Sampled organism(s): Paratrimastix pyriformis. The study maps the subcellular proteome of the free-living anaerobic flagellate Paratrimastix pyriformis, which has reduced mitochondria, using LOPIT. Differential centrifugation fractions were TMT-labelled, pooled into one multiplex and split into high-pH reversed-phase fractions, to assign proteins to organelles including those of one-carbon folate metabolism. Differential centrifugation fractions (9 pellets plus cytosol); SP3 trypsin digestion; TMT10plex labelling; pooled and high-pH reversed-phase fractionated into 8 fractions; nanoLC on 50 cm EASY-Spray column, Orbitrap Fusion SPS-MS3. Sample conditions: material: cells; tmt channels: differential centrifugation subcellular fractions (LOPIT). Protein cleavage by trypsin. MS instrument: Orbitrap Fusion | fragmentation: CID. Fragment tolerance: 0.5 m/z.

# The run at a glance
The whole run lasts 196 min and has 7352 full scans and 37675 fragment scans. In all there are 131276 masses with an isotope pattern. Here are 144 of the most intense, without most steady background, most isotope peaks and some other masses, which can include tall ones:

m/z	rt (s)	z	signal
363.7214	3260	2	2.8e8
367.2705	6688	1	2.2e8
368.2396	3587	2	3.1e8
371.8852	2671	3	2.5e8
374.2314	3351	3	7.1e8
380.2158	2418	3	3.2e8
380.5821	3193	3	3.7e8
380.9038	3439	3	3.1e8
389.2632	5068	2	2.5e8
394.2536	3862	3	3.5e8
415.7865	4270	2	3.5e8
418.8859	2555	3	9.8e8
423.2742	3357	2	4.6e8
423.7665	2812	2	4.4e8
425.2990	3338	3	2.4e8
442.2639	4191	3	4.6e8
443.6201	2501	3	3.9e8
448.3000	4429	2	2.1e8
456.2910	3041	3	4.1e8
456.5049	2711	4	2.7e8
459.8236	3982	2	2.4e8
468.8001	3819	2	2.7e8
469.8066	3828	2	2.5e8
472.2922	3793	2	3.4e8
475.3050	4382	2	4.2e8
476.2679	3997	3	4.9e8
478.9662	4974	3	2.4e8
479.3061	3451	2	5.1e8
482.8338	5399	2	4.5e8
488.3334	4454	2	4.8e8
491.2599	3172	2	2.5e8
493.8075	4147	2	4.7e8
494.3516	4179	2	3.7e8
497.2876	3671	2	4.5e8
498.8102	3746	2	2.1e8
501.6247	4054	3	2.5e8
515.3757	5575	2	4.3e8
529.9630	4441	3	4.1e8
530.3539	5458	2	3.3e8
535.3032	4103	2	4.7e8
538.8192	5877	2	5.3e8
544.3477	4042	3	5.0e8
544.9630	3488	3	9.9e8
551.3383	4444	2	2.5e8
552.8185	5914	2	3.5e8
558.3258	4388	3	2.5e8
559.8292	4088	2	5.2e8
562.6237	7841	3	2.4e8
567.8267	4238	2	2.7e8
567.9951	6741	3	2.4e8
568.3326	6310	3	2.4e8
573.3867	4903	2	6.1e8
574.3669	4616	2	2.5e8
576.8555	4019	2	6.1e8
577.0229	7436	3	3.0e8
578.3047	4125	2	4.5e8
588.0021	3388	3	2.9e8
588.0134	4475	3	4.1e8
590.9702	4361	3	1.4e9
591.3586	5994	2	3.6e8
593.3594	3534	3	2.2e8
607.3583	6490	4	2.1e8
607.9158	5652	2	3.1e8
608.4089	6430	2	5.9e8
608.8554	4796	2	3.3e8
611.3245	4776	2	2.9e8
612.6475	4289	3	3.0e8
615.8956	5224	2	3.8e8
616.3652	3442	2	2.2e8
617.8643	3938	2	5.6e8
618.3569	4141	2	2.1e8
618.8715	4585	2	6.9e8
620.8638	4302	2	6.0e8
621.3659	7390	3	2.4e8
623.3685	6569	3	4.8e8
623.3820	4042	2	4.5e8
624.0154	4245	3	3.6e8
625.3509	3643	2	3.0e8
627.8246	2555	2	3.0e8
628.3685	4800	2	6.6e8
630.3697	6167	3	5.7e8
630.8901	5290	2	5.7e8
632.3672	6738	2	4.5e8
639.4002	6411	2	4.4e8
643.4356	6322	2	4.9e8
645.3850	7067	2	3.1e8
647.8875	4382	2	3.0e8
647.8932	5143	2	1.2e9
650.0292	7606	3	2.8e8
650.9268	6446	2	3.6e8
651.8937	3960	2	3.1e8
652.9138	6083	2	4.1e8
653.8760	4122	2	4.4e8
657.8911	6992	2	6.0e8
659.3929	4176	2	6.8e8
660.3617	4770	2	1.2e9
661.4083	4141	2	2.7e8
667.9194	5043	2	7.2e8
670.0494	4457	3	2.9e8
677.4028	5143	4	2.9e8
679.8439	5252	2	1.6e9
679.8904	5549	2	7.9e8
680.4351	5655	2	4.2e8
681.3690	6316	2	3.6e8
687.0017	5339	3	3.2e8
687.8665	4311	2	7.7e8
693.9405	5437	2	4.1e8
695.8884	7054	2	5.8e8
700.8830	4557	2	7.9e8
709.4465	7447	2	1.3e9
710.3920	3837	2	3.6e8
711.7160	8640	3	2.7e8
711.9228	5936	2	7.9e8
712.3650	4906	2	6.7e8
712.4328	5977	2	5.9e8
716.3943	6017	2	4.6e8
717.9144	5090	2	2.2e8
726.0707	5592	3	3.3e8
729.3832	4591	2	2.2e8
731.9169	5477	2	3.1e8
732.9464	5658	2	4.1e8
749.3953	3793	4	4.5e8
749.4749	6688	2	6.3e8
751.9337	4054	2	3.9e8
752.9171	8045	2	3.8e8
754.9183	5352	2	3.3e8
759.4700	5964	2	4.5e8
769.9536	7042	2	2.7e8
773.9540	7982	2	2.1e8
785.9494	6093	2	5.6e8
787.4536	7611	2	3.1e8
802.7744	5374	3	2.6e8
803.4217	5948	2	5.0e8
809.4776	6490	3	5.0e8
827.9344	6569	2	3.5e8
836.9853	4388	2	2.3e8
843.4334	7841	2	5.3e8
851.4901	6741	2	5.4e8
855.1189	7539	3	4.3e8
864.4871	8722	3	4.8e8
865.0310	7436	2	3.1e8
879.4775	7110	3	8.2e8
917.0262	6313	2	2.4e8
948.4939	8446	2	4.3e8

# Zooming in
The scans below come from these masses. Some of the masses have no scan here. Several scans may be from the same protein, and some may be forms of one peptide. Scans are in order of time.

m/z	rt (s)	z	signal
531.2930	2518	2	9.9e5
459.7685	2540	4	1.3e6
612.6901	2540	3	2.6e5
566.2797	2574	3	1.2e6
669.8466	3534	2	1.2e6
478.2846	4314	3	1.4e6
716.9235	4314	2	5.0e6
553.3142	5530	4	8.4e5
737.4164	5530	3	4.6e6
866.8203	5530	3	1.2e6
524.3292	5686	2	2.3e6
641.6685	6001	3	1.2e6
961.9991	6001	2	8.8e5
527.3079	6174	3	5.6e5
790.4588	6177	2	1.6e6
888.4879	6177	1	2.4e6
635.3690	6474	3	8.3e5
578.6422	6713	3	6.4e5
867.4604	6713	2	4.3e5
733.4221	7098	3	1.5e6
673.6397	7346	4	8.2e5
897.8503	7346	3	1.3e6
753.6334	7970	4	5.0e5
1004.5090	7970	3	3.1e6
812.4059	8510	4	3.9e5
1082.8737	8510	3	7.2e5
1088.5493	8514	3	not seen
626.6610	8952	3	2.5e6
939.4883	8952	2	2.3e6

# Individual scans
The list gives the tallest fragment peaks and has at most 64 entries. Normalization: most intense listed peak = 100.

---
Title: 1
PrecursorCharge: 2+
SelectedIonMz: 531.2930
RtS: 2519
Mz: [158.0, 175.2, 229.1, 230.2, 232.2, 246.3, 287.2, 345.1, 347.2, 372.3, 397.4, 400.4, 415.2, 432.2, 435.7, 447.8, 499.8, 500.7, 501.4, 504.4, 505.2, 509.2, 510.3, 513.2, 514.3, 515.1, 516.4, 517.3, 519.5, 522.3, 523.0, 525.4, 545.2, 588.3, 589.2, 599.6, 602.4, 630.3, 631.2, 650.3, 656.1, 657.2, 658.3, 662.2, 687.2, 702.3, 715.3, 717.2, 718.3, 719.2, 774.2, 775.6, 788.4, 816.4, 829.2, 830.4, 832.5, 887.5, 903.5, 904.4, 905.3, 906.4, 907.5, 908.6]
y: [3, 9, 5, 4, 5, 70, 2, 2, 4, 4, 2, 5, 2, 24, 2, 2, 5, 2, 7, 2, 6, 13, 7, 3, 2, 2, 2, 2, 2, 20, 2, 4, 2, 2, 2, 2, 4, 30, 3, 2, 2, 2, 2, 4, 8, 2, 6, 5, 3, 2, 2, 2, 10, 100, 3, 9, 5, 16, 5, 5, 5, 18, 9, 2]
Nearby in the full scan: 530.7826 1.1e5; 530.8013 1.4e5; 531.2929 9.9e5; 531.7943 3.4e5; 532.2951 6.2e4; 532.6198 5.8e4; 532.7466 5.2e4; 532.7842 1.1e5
Shortlist:
1. (+229.16)-GLTEGEAR (high, 99%)
Fragment annotation: y_1 (175.2) | y_2-17 (229.1) | y_2 (246.3) | b_1 (287.2) | a_2 (372.3) | b_2 (400.4) | y_4-17 (415.2) | y_4 (432.2) | b_3 (501.4) | parent-18(2+) (522.3) | a_4 (602.4) | b_4 (630.3) | b_4 isotope (631.2) | y_6 (662.2) | b_5 (687.2) | a_6 (788.4) | b_6 (816.4) | b_7 (887.5)

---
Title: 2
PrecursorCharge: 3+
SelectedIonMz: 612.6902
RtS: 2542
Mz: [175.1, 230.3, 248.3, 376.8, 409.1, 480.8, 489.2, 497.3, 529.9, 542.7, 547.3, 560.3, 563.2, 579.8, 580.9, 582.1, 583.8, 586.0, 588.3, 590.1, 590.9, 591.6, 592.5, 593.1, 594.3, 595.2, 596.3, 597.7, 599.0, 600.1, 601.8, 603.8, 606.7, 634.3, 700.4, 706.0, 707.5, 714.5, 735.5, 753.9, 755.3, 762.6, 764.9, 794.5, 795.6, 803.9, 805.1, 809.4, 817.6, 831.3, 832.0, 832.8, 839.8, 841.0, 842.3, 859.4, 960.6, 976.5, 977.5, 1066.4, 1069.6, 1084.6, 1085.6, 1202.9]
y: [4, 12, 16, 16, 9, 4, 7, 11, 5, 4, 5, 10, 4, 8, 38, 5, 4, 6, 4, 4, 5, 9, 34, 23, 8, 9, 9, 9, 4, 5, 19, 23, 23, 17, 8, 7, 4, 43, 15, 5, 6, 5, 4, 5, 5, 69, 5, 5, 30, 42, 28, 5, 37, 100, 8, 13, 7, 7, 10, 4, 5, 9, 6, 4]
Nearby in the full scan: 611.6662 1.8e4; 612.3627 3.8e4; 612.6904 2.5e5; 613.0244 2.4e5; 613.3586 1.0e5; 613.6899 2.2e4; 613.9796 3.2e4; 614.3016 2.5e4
Shortlist:
1. (+229.16)-PVAVRPQPQPQPHR (high, 99%)
Fragment annotation: y_1 (175.1) | b_5(2+) (376.8) | y_3 (409.1) | b_7(2+) (489.2) | b_3 (497.3) | y_9(2+) (542.7) | b_9-18(2+) (593.1) | b_9(2+) (601.8) | parent-18(3+) (606.7) | y_5 (634.3) | b_11(2+) (714.5) | b_5-17 (735.5) | b_12-18(2+) (753.9) | y_13(2+) (755.3) | b_13(2+) (831.3) | y_7 (859.4) | b_7 (977.5) | y_9 (1084.6) | y_9 isotope (1085.6)

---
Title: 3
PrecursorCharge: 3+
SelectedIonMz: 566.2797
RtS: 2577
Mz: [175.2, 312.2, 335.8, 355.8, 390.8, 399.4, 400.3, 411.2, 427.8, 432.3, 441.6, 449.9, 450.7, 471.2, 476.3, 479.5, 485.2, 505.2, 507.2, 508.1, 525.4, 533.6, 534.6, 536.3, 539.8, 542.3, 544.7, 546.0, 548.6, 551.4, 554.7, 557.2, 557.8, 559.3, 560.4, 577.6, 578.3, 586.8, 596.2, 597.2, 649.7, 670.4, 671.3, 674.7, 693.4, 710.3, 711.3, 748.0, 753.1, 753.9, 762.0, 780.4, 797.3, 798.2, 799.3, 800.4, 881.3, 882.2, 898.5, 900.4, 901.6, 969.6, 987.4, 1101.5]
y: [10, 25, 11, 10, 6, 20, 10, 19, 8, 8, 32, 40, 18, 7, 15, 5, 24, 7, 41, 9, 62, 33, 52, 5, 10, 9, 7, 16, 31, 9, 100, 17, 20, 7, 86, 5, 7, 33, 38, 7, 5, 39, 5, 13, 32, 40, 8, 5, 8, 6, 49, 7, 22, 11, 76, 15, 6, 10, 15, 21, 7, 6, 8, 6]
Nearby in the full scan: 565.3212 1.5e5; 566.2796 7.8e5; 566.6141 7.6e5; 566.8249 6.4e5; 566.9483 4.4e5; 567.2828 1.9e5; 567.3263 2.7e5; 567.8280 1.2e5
Shortlist:
1. (+229.16)-NYYETSNANVHR (high, 99%)
Fragment annotation: y_1 (175.2) | y_2 (312.2) | b_3(2+) (335.8) | y_6(2+) (355.8) | y_7(2+) (399.4) | y_3 (411.2) | y_8(2+) (449.9) | b_6-18(2+) (485.2) | y_9-18(2+) (505.2) | b_2 (507.2) | b_2 isotope (508.1) | y_4 (525.4) | b_7-18(2+) (542.3) | b_7(2+) (551.4) | parent-18(3+) (560.4) | b_8(2+) (586.8) | y_5 (596.2) | y_5 isotope (597.2) | b_3 (670.4) | b_3 isotope (671.3) | b_10(2+) (693.4) | y_6 (710.3) | y_6 isotope (711.3) | b_11(2+) (762.0) | y_7-17 (780.4) | y_7 (797.3) | y_7 isotope (798.2) | b_4 (799.3) | b_4 isotope (800.4) | y_8 (898.5) | b_5 (900.4) | b_5 isotope (901.6) | b_6 (987.4) | b_7 (1101.5)

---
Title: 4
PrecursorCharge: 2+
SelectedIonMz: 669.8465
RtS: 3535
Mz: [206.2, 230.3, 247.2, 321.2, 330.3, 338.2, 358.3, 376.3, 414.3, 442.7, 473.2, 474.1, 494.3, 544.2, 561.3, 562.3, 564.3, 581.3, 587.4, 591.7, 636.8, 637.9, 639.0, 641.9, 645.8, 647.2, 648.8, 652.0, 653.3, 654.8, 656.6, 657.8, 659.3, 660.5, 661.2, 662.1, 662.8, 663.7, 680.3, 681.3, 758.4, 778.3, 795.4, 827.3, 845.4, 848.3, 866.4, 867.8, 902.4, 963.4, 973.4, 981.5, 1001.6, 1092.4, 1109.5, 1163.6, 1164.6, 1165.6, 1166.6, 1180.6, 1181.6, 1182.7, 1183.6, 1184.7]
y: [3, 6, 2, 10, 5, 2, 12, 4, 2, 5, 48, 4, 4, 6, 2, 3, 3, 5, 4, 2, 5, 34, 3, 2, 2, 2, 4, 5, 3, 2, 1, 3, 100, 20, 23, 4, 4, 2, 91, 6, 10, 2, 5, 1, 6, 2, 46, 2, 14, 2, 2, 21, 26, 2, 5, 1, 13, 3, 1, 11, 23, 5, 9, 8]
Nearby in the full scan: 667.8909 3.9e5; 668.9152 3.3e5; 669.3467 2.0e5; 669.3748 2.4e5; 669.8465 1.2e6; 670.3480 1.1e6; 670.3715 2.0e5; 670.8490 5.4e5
Shortlist:
1. (+229.16)-QDADVSGVYR (high, 99%)
Fragment annotation: y_2-17 (321.2) | a_1 (330.3) | y_2 (338.2) | b_1 (358.3) | b_2 (473.2) | b_2 isotope (474.1) | y_4 (494.3) | b_3 (544.2) | y_5-17 (564.3) | y_5 (581.3) | b_4 (659.3) | parent-18(2+) (661.2) | y_6 (680.3) | y_6 isotope (681.3) | b_5 (758.4) | y_7-17 (778.3) | y_7 (795.4) | b_6 (845.4) | y_8 (866.4) | b_7 (902.4) | y_9 (981.5) | b_8 (1001.6) | b_9 (1164.6) | b_9 isotope (1165.6)

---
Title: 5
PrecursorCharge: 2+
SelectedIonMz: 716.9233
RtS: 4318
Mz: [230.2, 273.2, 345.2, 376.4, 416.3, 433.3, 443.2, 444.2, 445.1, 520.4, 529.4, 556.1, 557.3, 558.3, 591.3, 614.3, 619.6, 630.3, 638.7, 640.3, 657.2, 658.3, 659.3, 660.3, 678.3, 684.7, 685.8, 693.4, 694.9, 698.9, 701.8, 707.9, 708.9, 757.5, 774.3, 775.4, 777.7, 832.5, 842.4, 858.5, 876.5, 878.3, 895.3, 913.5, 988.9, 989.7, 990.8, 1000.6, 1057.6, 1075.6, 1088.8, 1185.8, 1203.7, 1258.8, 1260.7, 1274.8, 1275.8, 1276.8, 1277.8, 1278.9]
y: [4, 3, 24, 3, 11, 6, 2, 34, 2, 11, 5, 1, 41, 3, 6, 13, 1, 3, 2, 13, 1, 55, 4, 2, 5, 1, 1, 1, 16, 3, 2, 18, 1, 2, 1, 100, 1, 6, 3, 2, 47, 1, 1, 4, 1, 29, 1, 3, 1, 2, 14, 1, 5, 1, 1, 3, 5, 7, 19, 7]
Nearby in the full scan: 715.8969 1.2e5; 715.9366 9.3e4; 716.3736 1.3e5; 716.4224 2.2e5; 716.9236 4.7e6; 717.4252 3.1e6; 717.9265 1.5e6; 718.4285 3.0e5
Shortlist:
1. (+229.16)-DVITPSASGK(+229.16) (high, 99%)
Fragment annotation: b_1 (345.2) | y_1 (376.4) | a_2 or y_2-17 (416.3) | y_2 (433.3) | b_2 (444.2) | b_2 isotope (445.1) | y_3 (520.4) | a_3 (529.4) | b_3 (557.3) | b_3 isotope (558.3) | y_4 (591.3) | b_4-18 (640.3) | b_4 (658.3) | b_4 isotope (659.3) | y_5 (678.3) | parent-18(2+) (707.9) | y_6-18 (757.5) | y_6 (775.4) | b_6 (842.4) | y_7-18 (858.5) | y_7 (876.5) | b_7 (913.5) | y_8 (989.7) | y_8 isotope (990.8) | b_8 (1000.6) | b_9 (1057.6) | y_9 (1088.8)

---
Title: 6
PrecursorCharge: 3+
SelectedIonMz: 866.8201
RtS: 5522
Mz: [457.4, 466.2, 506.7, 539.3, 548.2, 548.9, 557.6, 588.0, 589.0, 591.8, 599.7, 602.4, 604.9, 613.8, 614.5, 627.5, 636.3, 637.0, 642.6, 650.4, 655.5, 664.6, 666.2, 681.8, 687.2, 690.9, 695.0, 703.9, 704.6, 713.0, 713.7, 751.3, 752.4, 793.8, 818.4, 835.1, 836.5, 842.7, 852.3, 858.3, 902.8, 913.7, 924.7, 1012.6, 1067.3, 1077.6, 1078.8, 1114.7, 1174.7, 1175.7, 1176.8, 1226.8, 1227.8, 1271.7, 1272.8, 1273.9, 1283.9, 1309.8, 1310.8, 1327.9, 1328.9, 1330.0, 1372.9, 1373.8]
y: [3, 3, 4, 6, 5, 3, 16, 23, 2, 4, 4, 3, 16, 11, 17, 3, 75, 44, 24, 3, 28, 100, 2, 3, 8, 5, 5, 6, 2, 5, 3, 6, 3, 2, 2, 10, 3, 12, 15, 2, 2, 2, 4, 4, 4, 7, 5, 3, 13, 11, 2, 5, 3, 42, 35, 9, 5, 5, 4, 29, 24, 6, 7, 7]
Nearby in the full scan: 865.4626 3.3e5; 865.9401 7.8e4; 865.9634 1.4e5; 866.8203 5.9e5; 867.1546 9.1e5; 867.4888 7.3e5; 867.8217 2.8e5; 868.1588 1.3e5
Shortlist:
1. (+229.16)-GREELVVTITPPPQTPTSPPPR (high, 99%)
Fragment annotation: b_6(2+) (457.4) | b_8(2+) (557.6) | y_11(2+) (588.0) | b_9-18(2+) (604.9) | b_9(2+) (613.8) | y_12(2+) (636.3) | b_10-18(2+) (655.5) | b_10(2+) (664.6) | y_13(2+) (687.2) | b_11(2+) (713.0) | b_6 (913.7) | b_15(2+) (924.7) | b_18(2+) (1067.3) | y_10 (1077.6) | y_11 (1174.7) | y_11 isotope (1175.7) | b_9 (1226.8) | b_9 isotope (1227.8) | y_12 (1271.7) | y_12 isotope (1272.8) | b_10-18 (1309.8) | b_10 (1327.9) | b_10 isotope (1328.9) | y_13 (1372.9) | y_13 isotope (1373.8)

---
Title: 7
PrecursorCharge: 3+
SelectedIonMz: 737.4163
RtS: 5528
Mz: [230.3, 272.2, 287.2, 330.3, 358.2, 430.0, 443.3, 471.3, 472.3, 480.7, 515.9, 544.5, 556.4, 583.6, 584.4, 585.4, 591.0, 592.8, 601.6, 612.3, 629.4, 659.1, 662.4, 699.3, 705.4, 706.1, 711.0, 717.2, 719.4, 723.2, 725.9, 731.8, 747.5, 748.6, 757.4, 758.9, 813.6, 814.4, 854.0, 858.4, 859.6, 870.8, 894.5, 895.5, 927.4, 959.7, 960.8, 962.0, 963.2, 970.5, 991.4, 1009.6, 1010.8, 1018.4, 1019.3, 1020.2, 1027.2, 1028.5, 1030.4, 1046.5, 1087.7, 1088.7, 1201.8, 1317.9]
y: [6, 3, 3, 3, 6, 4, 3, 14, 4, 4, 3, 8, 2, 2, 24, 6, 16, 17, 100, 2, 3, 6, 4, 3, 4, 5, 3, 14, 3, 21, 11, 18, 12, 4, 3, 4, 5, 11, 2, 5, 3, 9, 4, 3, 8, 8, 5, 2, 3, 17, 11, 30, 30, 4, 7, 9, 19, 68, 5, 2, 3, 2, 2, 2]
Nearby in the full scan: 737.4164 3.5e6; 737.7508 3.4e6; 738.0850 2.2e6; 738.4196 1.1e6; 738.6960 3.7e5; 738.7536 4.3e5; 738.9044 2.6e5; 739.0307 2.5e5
Shortlist:
1. (+229.16)-GALIYFDNGATTQK(+229.16)PR (high, 99%)
Fragment annotation: y_2 (272.2) | b_1 (287.2) | a_2 (330.3) | b_2 (358.2) | y_5(2+) (430.0) | a_3 (443.3) | b_3 (471.3) | b_3 isotope (472.3) | y_7(2+) (515.9) | y_8(2+) (544.5) | a_4 (556.4) | b_4 (584.4) | b_4 isotope (585.4) | b_9(2+) (591.0) | y_9-17(2+) or y_9-18(2+) (592.8) | y_9(2+) (601.6) | y_3 (629.4) | y_10(2+) (659.1) | parent-18(3+) (731.8) | b_5 (747.5) | b_5 isotope (748.6) | y_4 (757.4) | y_12(2+) (814.4) | y_13(2+) (870.8) | b_6 (894.5) | b_6 isotope (895.5) | y_6 (959.7) | y_6 isotope (960.8) | b_14(2+) (970.5) | b_7 (1009.6) | y_8 (1087.7) | y_8 isotope (1088.7) | y_9 (1201.8)

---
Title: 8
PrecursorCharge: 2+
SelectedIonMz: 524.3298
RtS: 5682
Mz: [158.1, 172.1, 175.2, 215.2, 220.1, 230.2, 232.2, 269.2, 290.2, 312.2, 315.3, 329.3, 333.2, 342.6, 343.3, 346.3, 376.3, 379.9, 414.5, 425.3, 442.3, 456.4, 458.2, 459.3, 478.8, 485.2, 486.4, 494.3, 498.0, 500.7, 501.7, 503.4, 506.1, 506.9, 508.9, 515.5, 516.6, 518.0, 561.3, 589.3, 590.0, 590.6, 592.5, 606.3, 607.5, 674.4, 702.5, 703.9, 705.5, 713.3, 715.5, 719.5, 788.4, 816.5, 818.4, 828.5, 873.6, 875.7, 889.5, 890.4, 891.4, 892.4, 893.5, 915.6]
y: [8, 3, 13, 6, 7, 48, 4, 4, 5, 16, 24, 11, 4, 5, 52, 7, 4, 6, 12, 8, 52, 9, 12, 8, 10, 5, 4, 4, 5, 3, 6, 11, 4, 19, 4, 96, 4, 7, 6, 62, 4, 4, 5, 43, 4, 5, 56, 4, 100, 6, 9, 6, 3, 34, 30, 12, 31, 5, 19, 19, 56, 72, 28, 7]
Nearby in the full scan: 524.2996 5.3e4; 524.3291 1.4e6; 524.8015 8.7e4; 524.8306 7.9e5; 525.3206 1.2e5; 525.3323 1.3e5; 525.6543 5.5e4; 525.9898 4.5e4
Shortlist:
1. (+229.16)-LVFINGR (high, 99%)
Fragment annotation: y_1-17 (158.1) | y_1 (175.2) | y_2-17 (215.2) | y_4(2+) (230.2) | y_2 (232.2) | a_1 (315.3) | b_1 (343.3) | y_3 (346.3) | b_2 (442.3) | y_4 (459.3) | parent-18(2+) (515.5) | a_3 (561.3) | b_3 or y_5-17 (589.3) | y_5 (606.3) | b_4 (702.5) | y_6 (705.5) | b_5 (816.5) | b_6 (873.6)

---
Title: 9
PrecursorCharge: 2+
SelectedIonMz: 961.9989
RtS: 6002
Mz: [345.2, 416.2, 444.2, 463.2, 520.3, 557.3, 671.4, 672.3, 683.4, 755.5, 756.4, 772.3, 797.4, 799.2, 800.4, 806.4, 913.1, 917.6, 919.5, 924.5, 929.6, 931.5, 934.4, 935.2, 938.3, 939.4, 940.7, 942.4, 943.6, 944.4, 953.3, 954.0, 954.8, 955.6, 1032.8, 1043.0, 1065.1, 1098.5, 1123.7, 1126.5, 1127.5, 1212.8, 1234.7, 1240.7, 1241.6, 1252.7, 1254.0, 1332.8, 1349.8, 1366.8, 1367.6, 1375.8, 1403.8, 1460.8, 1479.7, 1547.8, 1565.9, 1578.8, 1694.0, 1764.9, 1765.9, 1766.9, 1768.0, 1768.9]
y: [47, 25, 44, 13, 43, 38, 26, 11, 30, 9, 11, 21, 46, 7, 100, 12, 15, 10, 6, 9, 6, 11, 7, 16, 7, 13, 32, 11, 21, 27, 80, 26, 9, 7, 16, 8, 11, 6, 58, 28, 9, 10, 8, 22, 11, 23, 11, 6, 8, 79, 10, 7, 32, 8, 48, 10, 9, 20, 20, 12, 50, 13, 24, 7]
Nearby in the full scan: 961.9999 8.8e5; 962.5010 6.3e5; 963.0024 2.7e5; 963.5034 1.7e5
Shortlist:
1. (+229.16)-DVINEYYNYGSK(+229.16) (high, 99%)
Fragment annotation: b_1 (345.2) | a_2 (416.2) | b_2 (444.2) | y_2 (463.2) | y_3 (520.3) | b_3 (557.3) | b_4 (671.4) | b_4 isotope (672.3) | y_4 (683.4) | y_5 (797.4) | b_5 (800.4) | y_6-18 (942.4) | parent-18(2+) (953.3) | a_7 (1098.5) | y_7 (1123.7) | b_7 (1126.5) | b_7 isotope (1127.5) | y_8-18 (1234.7) | b_8 (1240.7) | b_8 isotope (1241.6) | y_8 (1252.7) | y_9 (1366.8) | y_9 isotope (1367.6) | a_9 (1375.8) | b_9 (1403.8) | b_10 (1460.8) | y_10 (1479.7) | b_11 (1547.8) | y_11 (1578.8)

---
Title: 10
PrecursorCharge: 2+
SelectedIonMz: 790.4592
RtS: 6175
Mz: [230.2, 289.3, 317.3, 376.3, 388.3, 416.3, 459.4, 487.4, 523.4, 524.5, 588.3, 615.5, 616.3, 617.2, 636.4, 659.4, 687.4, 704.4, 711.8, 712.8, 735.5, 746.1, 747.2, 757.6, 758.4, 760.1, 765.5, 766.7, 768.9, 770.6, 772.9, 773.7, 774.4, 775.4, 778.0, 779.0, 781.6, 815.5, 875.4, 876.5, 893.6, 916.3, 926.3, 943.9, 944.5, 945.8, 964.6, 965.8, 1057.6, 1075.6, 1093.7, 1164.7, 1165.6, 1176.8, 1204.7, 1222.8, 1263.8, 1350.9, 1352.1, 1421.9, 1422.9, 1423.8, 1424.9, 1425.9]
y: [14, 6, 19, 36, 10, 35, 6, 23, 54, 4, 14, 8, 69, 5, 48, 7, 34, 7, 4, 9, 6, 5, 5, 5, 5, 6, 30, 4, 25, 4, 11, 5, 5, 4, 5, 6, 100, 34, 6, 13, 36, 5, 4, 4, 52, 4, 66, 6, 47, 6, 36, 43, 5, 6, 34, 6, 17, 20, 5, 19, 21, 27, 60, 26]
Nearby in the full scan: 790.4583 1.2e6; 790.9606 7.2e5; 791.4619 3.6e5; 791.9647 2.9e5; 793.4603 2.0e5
Shortlist:
1. (+229.16)-SVAEAQELFK(+229.16) (high, 99%)
Fragment annotation: a_1 (289.3) | b_1 (317.3) | y_1 (376.3) | a_2 (388.3) | b_2 (416.3) | a_3 (459.4) | b_3 (487.4) | y_2 (523.4) | y_2 isotope (524.5) | a_4 (588.3) | b_4 (616.3) | b_4 isotope (617.2) | y_3 (636.4) | a_5 (659.4) | b_5 (687.4) | y_4 (765.5) | y_4 isotope (766.7) | parent-18(2+) (781.6) | b_6 (815.5) | y_5-17 (876.5) | y_5 (893.6) | b_7 (944.5) | y_6 (964.6) | b_8 (1057.6) | y_7-18 (1075.6) | y_7 (1093.7) | y_8 (1164.7) | y_8 isotope (1165.6) | b_9 (1204.7) | y_9 (1263.8)

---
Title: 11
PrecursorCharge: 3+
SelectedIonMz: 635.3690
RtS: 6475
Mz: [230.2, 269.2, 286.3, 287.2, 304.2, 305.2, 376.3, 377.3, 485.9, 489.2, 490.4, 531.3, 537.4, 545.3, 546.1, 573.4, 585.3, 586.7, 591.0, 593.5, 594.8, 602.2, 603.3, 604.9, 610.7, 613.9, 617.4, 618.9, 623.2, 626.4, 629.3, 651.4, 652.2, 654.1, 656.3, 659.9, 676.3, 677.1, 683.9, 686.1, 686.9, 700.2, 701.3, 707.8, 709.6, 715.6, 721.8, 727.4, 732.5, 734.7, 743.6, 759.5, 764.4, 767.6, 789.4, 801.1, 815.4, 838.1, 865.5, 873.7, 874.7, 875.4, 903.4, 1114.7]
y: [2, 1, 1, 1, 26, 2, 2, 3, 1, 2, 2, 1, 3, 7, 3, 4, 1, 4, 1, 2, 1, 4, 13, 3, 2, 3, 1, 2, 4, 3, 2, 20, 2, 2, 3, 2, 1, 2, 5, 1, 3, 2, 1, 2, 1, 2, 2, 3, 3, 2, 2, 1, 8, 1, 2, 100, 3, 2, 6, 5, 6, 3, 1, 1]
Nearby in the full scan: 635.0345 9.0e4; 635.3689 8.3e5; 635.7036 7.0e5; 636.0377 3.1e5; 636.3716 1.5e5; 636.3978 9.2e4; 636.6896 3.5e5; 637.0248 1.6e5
Shortlist:
1. (+229.16)-FLLEK(+229.16)PDALDER (high, 99%)
Fragment annotation: y_2 (304.2) | b_1 (377.3) | b_5(2+) (545.3) | y_8(2+) (586.7) | y_5 (603.3) | b_7(2+) or y_9(2+) (651.4) | b_8(2+) (686.9) | b_4 (732.5) | b_9(2+) (743.6) | y_11(2+) (764.4) | b_10(2+) (801.1) | y_7 (815.4) | b_11(2+) (865.5)

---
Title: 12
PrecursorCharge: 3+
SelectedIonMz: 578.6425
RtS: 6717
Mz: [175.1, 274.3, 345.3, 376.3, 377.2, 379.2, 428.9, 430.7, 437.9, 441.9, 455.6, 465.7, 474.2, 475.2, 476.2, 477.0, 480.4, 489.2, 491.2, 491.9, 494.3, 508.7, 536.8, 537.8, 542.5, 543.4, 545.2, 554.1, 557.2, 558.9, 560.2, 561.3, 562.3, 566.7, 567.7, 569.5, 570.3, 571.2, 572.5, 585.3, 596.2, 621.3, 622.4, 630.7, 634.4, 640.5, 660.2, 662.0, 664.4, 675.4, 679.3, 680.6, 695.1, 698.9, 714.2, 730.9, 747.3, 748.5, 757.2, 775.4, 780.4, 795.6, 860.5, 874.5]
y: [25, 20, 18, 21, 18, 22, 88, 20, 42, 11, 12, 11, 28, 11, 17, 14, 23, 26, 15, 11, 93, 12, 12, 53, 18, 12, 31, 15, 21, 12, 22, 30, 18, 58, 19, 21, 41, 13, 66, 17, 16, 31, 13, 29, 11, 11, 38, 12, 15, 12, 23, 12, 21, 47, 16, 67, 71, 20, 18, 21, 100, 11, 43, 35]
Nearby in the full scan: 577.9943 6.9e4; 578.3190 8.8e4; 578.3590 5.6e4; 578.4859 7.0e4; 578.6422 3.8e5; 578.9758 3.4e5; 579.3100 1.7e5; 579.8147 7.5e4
Shortlist:
1. (+229.16)-EDVTTVLSDAEAVR (high, 99%)
Fragment annotation: y_1 (175.1) | y_2 (274.3) | y_3 (345.3) | y_8(2+) (430.7) | y_4 or b_2 (474.2) | y_9(2+) (480.4) | b_7(2+) (494.3) | b_8(2+) (537.8) | y_5 (545.2) | y_12(2+) or b_10(2+) (630.7) | y_6 (660.2) | b_12(2+) (730.9) | y_7 (747.3) | y_7 isotope (748.5) | b_5 (775.4) | b_13(2+) (780.4) | y_8 (860.5) | b_6 (874.5)

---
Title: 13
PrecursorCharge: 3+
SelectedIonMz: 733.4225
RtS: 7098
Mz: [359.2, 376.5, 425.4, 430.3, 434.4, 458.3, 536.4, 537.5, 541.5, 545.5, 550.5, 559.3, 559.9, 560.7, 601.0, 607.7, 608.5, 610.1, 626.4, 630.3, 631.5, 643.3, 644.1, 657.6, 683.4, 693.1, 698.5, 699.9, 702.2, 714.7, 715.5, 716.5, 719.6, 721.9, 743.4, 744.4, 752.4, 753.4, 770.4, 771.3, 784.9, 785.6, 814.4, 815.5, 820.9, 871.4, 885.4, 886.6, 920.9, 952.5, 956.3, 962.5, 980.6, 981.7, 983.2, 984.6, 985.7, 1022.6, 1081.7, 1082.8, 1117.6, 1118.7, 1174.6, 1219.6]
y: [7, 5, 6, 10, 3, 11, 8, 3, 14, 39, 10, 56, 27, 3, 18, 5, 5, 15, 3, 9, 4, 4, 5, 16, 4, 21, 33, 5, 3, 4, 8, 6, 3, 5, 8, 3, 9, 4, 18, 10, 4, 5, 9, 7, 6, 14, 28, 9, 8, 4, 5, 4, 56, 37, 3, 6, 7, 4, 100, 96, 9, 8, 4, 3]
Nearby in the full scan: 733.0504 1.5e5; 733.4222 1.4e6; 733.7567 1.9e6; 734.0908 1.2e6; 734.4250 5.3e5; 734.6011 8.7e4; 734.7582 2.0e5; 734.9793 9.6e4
Shortlist:
1. (+229.16)-EVPAGSPLHPVAALAEAAIR (high, 99%)
Fragment annotation: y_4 or a_2 (430.3) | b_2 (458.3) | y_11(2+) (541.5) | b_9-18(2+) (550.5) | y_5 (559.3) | y_12-18(2+) (601.0) | y_12(2+) (610.1) | b_4 (626.4) | y_6 (630.3) | y_6 isotope (631.5) | b_11(2+) or y_13-18(2+) (657.6) | b_5 (683.4) | b_12(2+) (693.1) | y_7 (743.4) | y_7 isotope (744.4) | b_6-18 (752.4) | b_6-18 isotope (753.4) | b_6 (770.4) | b_6 isotope (771.3) | b_14(2+) (784.9) | y_8 (814.4) | y_18(2+) (871.4) | y_9 or b_16(2+) (885.4) | a_8 (952.5) | b_18(2+) (956.3) | b_8-18 (962.5) | b_8 (980.6) | b_8 isotope (981.7) | y_10 (984.6) | y_11 (1081.7) | b_9 (1117.6) | b_9 isotope (1118.7)

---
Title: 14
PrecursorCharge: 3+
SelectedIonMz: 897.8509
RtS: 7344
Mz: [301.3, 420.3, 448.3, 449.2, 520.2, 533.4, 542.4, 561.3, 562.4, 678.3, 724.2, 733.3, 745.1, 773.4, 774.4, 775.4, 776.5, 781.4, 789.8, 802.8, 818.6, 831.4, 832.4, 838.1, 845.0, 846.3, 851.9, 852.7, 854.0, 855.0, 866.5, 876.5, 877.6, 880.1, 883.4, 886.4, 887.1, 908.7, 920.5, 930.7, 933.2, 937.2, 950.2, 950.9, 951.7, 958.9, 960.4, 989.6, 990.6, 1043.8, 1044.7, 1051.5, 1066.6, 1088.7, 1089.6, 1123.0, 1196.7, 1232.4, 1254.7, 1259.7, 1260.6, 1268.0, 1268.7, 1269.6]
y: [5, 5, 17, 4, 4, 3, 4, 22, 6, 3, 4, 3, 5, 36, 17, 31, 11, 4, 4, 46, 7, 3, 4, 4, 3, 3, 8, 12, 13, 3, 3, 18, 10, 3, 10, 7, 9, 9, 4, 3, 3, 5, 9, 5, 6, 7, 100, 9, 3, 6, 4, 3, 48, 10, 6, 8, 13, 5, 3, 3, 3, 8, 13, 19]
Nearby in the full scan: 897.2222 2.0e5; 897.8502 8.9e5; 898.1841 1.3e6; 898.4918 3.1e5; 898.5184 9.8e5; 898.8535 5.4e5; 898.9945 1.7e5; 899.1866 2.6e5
Relative to scan 5, this peptide measures about 1258.70 Da heavier. Shared peaks include that scan's y_3, y_5, y_6, y_7, y_8 and y_9.
Shortlist:
1. (+229.16)-AFLPDFPNK(+229.16)DVITPSASGK(+229.16) (high, 99%)
Fragment annotation: b_1 (301.3) | a_2 (420.3) | b_2 (448.3) | b_2 isotope (449.2) | y_3 (520.2) | a_3 (533.4) | b_3 (561.3) | b_3 isotope (562.4) | y_5 (678.3) | b_9(2+) (745.1) | b_5 (773.4) | b_5 isotope (774.4) | y_6 (775.4) | y_6 isotope (776.5) | b_10(2+) (802.8) | y_12(2+) (838.1) | b_11(2+) (851.9) | y_7 (876.5) | y_7 isotope (877.6) | b_12(2+) (908.7) | b_6 (920.5) | b_13-18(2+) (950.2) | y_14(2+) (960.4) | y_8 (989.6) | y_8 isotope (990.6) | y_16(2+) (1066.6) | y_9 (1088.7) | y_9 isotope (1089.6)

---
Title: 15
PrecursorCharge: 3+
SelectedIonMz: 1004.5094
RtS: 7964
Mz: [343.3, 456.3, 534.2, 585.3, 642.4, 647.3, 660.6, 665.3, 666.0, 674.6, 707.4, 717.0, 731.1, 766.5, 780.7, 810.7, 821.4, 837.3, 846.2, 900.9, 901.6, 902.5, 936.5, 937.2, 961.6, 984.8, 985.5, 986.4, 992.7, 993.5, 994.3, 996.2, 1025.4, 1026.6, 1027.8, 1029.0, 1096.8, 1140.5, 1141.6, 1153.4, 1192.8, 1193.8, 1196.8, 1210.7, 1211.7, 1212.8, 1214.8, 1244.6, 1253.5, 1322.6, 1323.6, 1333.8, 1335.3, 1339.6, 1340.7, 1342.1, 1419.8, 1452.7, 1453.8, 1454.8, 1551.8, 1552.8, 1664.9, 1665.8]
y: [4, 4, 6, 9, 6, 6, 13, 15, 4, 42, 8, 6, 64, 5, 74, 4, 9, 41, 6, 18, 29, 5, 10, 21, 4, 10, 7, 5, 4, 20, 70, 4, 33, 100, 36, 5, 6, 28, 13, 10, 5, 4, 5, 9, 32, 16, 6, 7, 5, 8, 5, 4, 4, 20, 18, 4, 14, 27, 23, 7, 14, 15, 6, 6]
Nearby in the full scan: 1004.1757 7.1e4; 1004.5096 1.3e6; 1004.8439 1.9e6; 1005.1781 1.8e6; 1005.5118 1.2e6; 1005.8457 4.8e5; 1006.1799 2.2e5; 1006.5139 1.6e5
Shortlist:
1. (+229.16)-IIEGPATDPSHLVLQADGFNSLC(+57.02)GDR (high, 99%)
Fragment annotation: b_1 (343.3) | b_2 (456.3) | b_3 (585.3) | b_4 (642.4) | b_11(2+) (674.6) | y_6 (707.4) | b_12(2+) (731.1) | b_13(2+) (780.7) | b_6 (810.7) | y_7 (821.4) | b_14(2+) (837.3) | y_18-18(2+) (984.8) | y_18(2+) (993.5) | b_17(2+) (994.3) | y_9 (1025.4) | b_8 (1026.6) | b_8 isotope (1027.8) | y_10 (1140.5) | y_10 isotope (1141.6) | b_20(2+) (1153.4) | b_21(2+) (1196.8) | b_10 (1210.7) | y_11 (1211.7) | y_11 isotope (1212.8) | b_22(2+) (1253.5) | y_12-17 (1322.6) | y_12-17 isotope (1323.6) | y_25(2+) (1335.3) | y_12 (1339.6) | y_12 isotope (1340.7) | y_13 (1452.7) | y_13 isotope (1453.8) | y_14 (1551.8) | y_14 isotope (1552.8) | y_15 (1664.9) | y_15 isotope (1665.8)

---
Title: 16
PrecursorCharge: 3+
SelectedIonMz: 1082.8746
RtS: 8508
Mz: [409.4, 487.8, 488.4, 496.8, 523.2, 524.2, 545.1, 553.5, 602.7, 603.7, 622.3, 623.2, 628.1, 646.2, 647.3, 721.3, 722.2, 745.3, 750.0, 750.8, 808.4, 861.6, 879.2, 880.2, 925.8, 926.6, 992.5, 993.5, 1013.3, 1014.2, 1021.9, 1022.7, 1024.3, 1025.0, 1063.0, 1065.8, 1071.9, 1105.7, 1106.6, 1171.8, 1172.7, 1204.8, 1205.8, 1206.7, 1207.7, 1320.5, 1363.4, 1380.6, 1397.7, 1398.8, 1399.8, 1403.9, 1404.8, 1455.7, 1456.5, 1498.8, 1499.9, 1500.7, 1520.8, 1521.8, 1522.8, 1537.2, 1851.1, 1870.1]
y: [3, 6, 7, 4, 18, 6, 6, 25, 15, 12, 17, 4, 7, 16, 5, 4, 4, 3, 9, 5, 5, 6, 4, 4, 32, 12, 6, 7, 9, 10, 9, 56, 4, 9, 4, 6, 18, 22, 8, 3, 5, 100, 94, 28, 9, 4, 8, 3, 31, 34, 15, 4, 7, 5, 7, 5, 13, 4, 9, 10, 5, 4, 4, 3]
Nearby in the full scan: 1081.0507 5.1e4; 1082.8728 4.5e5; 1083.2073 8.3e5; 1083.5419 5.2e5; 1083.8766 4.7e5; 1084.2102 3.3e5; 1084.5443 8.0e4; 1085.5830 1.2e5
Shortlist:
1. (+229.16)-SESSATSLLVPMTSQTPEFDTSVVNAYR (fairly high, 90%)
Fragment annotation: y_3 (409.4) | y_4 (523.2) | y_4 isotope (524.2) | b_9(2+) (553.5) | y_5 (622.3) | y_5 isotope (623.2) | y_6 (721.3) | y_13(2+) (750.0) | y_7 (808.4) | b_7-18 (861.6) | b_16(2+) (925.8) | b_8 (992.5) | y_18-18(2+) (1013.3) | y_18(2+) (1021.9) | y_19(2+) (1071.9) | b_9 (1105.7) | b_9 isotope (1106.6) | y_10 (1171.8) | b_10 (1204.8) | b_10 isotope (1205.8) | y_12-17 (1380.6) | y_12 (1397.7) | y_12 isotope (1398.8) | a_12 (1404.8) | y_13 (1498.8)

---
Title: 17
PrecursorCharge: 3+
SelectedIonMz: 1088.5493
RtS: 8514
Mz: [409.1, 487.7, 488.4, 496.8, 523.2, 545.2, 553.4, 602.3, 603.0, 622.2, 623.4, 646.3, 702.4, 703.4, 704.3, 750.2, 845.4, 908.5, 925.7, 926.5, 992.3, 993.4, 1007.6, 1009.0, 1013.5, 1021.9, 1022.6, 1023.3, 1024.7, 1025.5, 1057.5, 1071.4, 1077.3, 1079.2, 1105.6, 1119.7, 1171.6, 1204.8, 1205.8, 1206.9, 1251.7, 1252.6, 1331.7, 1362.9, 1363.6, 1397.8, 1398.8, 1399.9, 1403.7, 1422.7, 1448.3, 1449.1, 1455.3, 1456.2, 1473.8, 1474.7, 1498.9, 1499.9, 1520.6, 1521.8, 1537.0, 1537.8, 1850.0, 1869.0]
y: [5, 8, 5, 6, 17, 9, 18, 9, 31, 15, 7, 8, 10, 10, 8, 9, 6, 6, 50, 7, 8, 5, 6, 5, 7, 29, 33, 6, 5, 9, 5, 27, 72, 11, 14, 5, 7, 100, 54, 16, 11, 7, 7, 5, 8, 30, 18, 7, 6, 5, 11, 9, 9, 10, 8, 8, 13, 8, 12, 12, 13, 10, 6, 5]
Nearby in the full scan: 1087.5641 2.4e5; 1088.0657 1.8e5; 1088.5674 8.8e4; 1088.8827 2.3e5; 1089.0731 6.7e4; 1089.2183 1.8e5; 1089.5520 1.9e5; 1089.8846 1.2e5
Shortlist:
1. (+229.16)-SESSATSLLVPM(+15.99)TSQTPEFDTSVVNAYR isolated at M+1 (fairly high, 90%)
Fragment annotation: y_3 (409.1) | y_4 (523.2) | b_9(2+) (553.4) | b_4-18 (602.3) | b_10(2+) (603.0) | y_5 (622.2) | y_5 isotope (623.4) | y_13(2+) (750.2) | b_8 (992.3) | b_8 isotope (993.4) | y_9-17 (1007.6) | y_9 (1024.7) | b_9 (1105.6) | y_10 (1171.6) | b_10 (1204.8) | b_10 isotope (1205.8) | y_12 (1397.8) | y_12 isotope (1398.8) | y_27(2+) (1473.8) | y_13 (1498.9) | y_13 isotope (1499.9)

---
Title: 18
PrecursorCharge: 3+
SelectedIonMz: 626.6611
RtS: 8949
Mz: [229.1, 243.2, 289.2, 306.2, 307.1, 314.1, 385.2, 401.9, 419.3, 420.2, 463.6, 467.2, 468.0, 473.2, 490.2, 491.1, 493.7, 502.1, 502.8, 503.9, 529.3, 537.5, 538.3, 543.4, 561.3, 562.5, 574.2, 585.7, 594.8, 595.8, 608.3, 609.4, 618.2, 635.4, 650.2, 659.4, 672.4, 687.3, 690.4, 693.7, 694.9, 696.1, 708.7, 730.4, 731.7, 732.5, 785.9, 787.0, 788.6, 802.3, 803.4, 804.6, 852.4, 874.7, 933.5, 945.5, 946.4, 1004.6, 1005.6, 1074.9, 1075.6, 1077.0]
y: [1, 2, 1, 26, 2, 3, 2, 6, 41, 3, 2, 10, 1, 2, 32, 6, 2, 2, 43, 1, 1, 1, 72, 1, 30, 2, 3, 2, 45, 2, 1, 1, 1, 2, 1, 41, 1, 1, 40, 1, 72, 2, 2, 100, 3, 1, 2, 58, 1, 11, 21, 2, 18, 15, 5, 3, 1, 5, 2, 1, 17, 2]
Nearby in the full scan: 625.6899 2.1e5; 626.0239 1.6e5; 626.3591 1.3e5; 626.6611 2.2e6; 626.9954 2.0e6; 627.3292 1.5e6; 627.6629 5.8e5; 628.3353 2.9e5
Shortlist:
1. (+229.16)-GTGELDMAALEAALMR (high, 99%)
Fragment annotation: y_2 (306.2) | y_3 (419.3) | y_3 isotope (420.2) | b_7(2+) (467.2) | y_4 (490.2) | y_4 isotope (491.1) | b_8-18(2+) (493.7) | b_8(2+) (502.8) | b_9(2+) (538.3) | y_5 (561.3) | y_5 isotope (562.5) | b_4 (574.2) | b_10(2+) (594.8) | b_11(2+) (659.4) | y_6 (690.4) | b_12(2+) (694.9) | b_13(2+) (730.4) | b_14(2+) (787.0) | b_6 (802.3) | y_7 (803.4) | b_15(2+) (852.4) | b_7 (933.5) | y_9 (945.5) | y_9 isotope (946.4) | b_8 (1004.6) | b_8 isotope (1005.6) | b_9 (1075.6)

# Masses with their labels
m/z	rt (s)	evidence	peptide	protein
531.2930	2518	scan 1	(+229.16)-GLTEGEAR	cysteine desulfurase (A0ABQ8UT33)
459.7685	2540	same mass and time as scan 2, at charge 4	(+229.16)-PVAVRPQPQPQPHR	cysteine desulfurase (A0ABQ8UT33)
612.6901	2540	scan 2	(+229.16)-PVAVRPQPQPQPHR	cysteine desulfurase (A0ABQ8UT33)
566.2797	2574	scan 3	(+229.16)-NYYETSNANVHR	cysteine desulfurase (A0ABQ8UT33)
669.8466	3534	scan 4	(+229.16)-QDADVSGVYR	Cilia- and flagella-associated protein 91 (A0ABQ8U2Y4)
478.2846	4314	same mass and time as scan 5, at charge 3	(+229.16)-DVITPSASGK(+229.16)	cysteine desulfurase (A0ABQ8UT33)
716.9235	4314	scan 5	(+229.16)-DVITPSASGK(+229.16)	cysteine desulfurase (A0ABQ8UT33)
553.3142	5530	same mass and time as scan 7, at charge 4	(+229.16)-GALIYFDNGATTQK(+229.16)PR	cysteine desulfurase (A0ABQ8UT33)
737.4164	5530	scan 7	(+229.16)-GALIYFDNGATTQK(+229.16)PR	cysteine desulfurase (A0ABQ8UT33)
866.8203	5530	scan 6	(+229.16)-GREELVVTITPPPQTPTSPPPR	DUF7886 domain-containing protein (A0ABQ8URA0)
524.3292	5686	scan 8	(+229.16)-LVFINGR	cysteine desulfurase (A0ABQ8UT33)
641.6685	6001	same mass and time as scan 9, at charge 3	(+229.16)-DVINEYYNYGSK(+229.16)	Cilia- and flagella-associated protein 91 (A0ABQ8U2Y4)
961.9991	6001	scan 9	(+229.16)-DVINEYYNYGSK(+229.16)	Cilia- and flagella-associated protein 91 (A0ABQ8U2Y4)
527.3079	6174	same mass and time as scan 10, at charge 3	(+229.16)-SVAEAQELFK(+229.16)	cysteine desulfurase (A0ABQ8UT33)
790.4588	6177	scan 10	(+229.16)-SVAEAQELFK(+229.16)	cysteine desulfurase (A0ABQ8UT33)
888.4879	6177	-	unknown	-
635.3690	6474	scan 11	(+229.16)-FLLEK(+229.16)PDALDER	Transcription factor IIIC-gamma subunit (A0ABQ8ULD2)
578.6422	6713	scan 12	(+229.16)-EDVTTVLSDAEAVR	Transcription factor IIIC-gamma subunit (A0ABQ8ULD2)
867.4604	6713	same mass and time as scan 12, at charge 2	(+229.16)-EDVTTVLSDAEAVR	Transcription factor IIIC-gamma subunit (A0ABQ8ULD2)
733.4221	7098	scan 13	(+229.16)-EVPAGSPLHPVAALAEAAIR	cysteine desulfurase (A0ABQ8UT33)
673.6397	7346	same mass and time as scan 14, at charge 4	(+229.16)-AFLPDFPNK(+229.16)DVITPSASGK(+229.16)	cysteine desulfurase (A0ABQ8UT33)
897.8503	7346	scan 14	(+229.16)-AFLPDFPNK(+229.16)DVITPSASGK(+229.16)	cysteine desulfurase (A0ABQ8UT33)
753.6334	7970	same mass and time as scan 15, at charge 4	(+229.16)-IIEGPATDPSHLVLQADGFNSLC(+57.02)GDR	cysteine desulfurase (A0ABQ8UT33)
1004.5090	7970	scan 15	(+229.16)-IIEGPATDPSHLVLQADGFNSLC(+57.02)GDR	cysteine desulfurase (A0ABQ8UT33)
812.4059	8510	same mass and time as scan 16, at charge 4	(+229.16)-SESSATSLLVPMTSQTPEFDTSVVNAYR	DUF7886 domain-containing protein (A0ABQ8URA0)
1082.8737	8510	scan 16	(+229.16)-SESSATSLLVPMTSQTPEFDTSVVNAYR	DUF7886 domain-containing protein (A0ABQ8URA0)
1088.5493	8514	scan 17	(+229.16)-SESSATSLLVPM(+15.99)TSQTPEFDTSVVNAYR isolated at M+1	DUF7886 domain-containing protein (A0ABQ8URA0)
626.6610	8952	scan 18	(+229.16)-GTGELDMAALEAALMR	cysteine desulfurase (A0ABQ8UT33)
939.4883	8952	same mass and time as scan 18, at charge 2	(+229.16)-GTGELDMAALEAALMR	cysteine desulfurase (A0ABQ8UT33)

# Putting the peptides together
- Scans 1, 2, 3, 5, 7, 8, 10, 13, 14, 15 and 18: 11 peptides of cysteine desulfurase (PAPYR_904, A0ABQ8UT33). These scans cover residues 98-104, 144-162, 509-516, 536-555, 616-631, 639-650, 743-758, 1004-1029, 1075-1084 and 1204-1217 of its 1246 residues.
- Scans 4 and 9: 2 peptides of Cilia- and flagella-associated protein 91 (PAPYR_11850, A0ABQ8U2Y4). These scans cover residues 36-45 and 301-312 of its 424 residues.
- Scans 6, 16 and 17: 2 peptides of DUF7886 domain-containing protein (PAPYR_1788, A0ABQ8URA0). These scans cover residues 26-47 and 163-190 of its 211 residues.
- Scans 11 and 12: 2 peptides of Transcription factor IIIC-gamma subunit (PAPYR_5719, A0ABQ8ULD2). These scans cover residues 508-519 and 883-896 of its 1278 residues.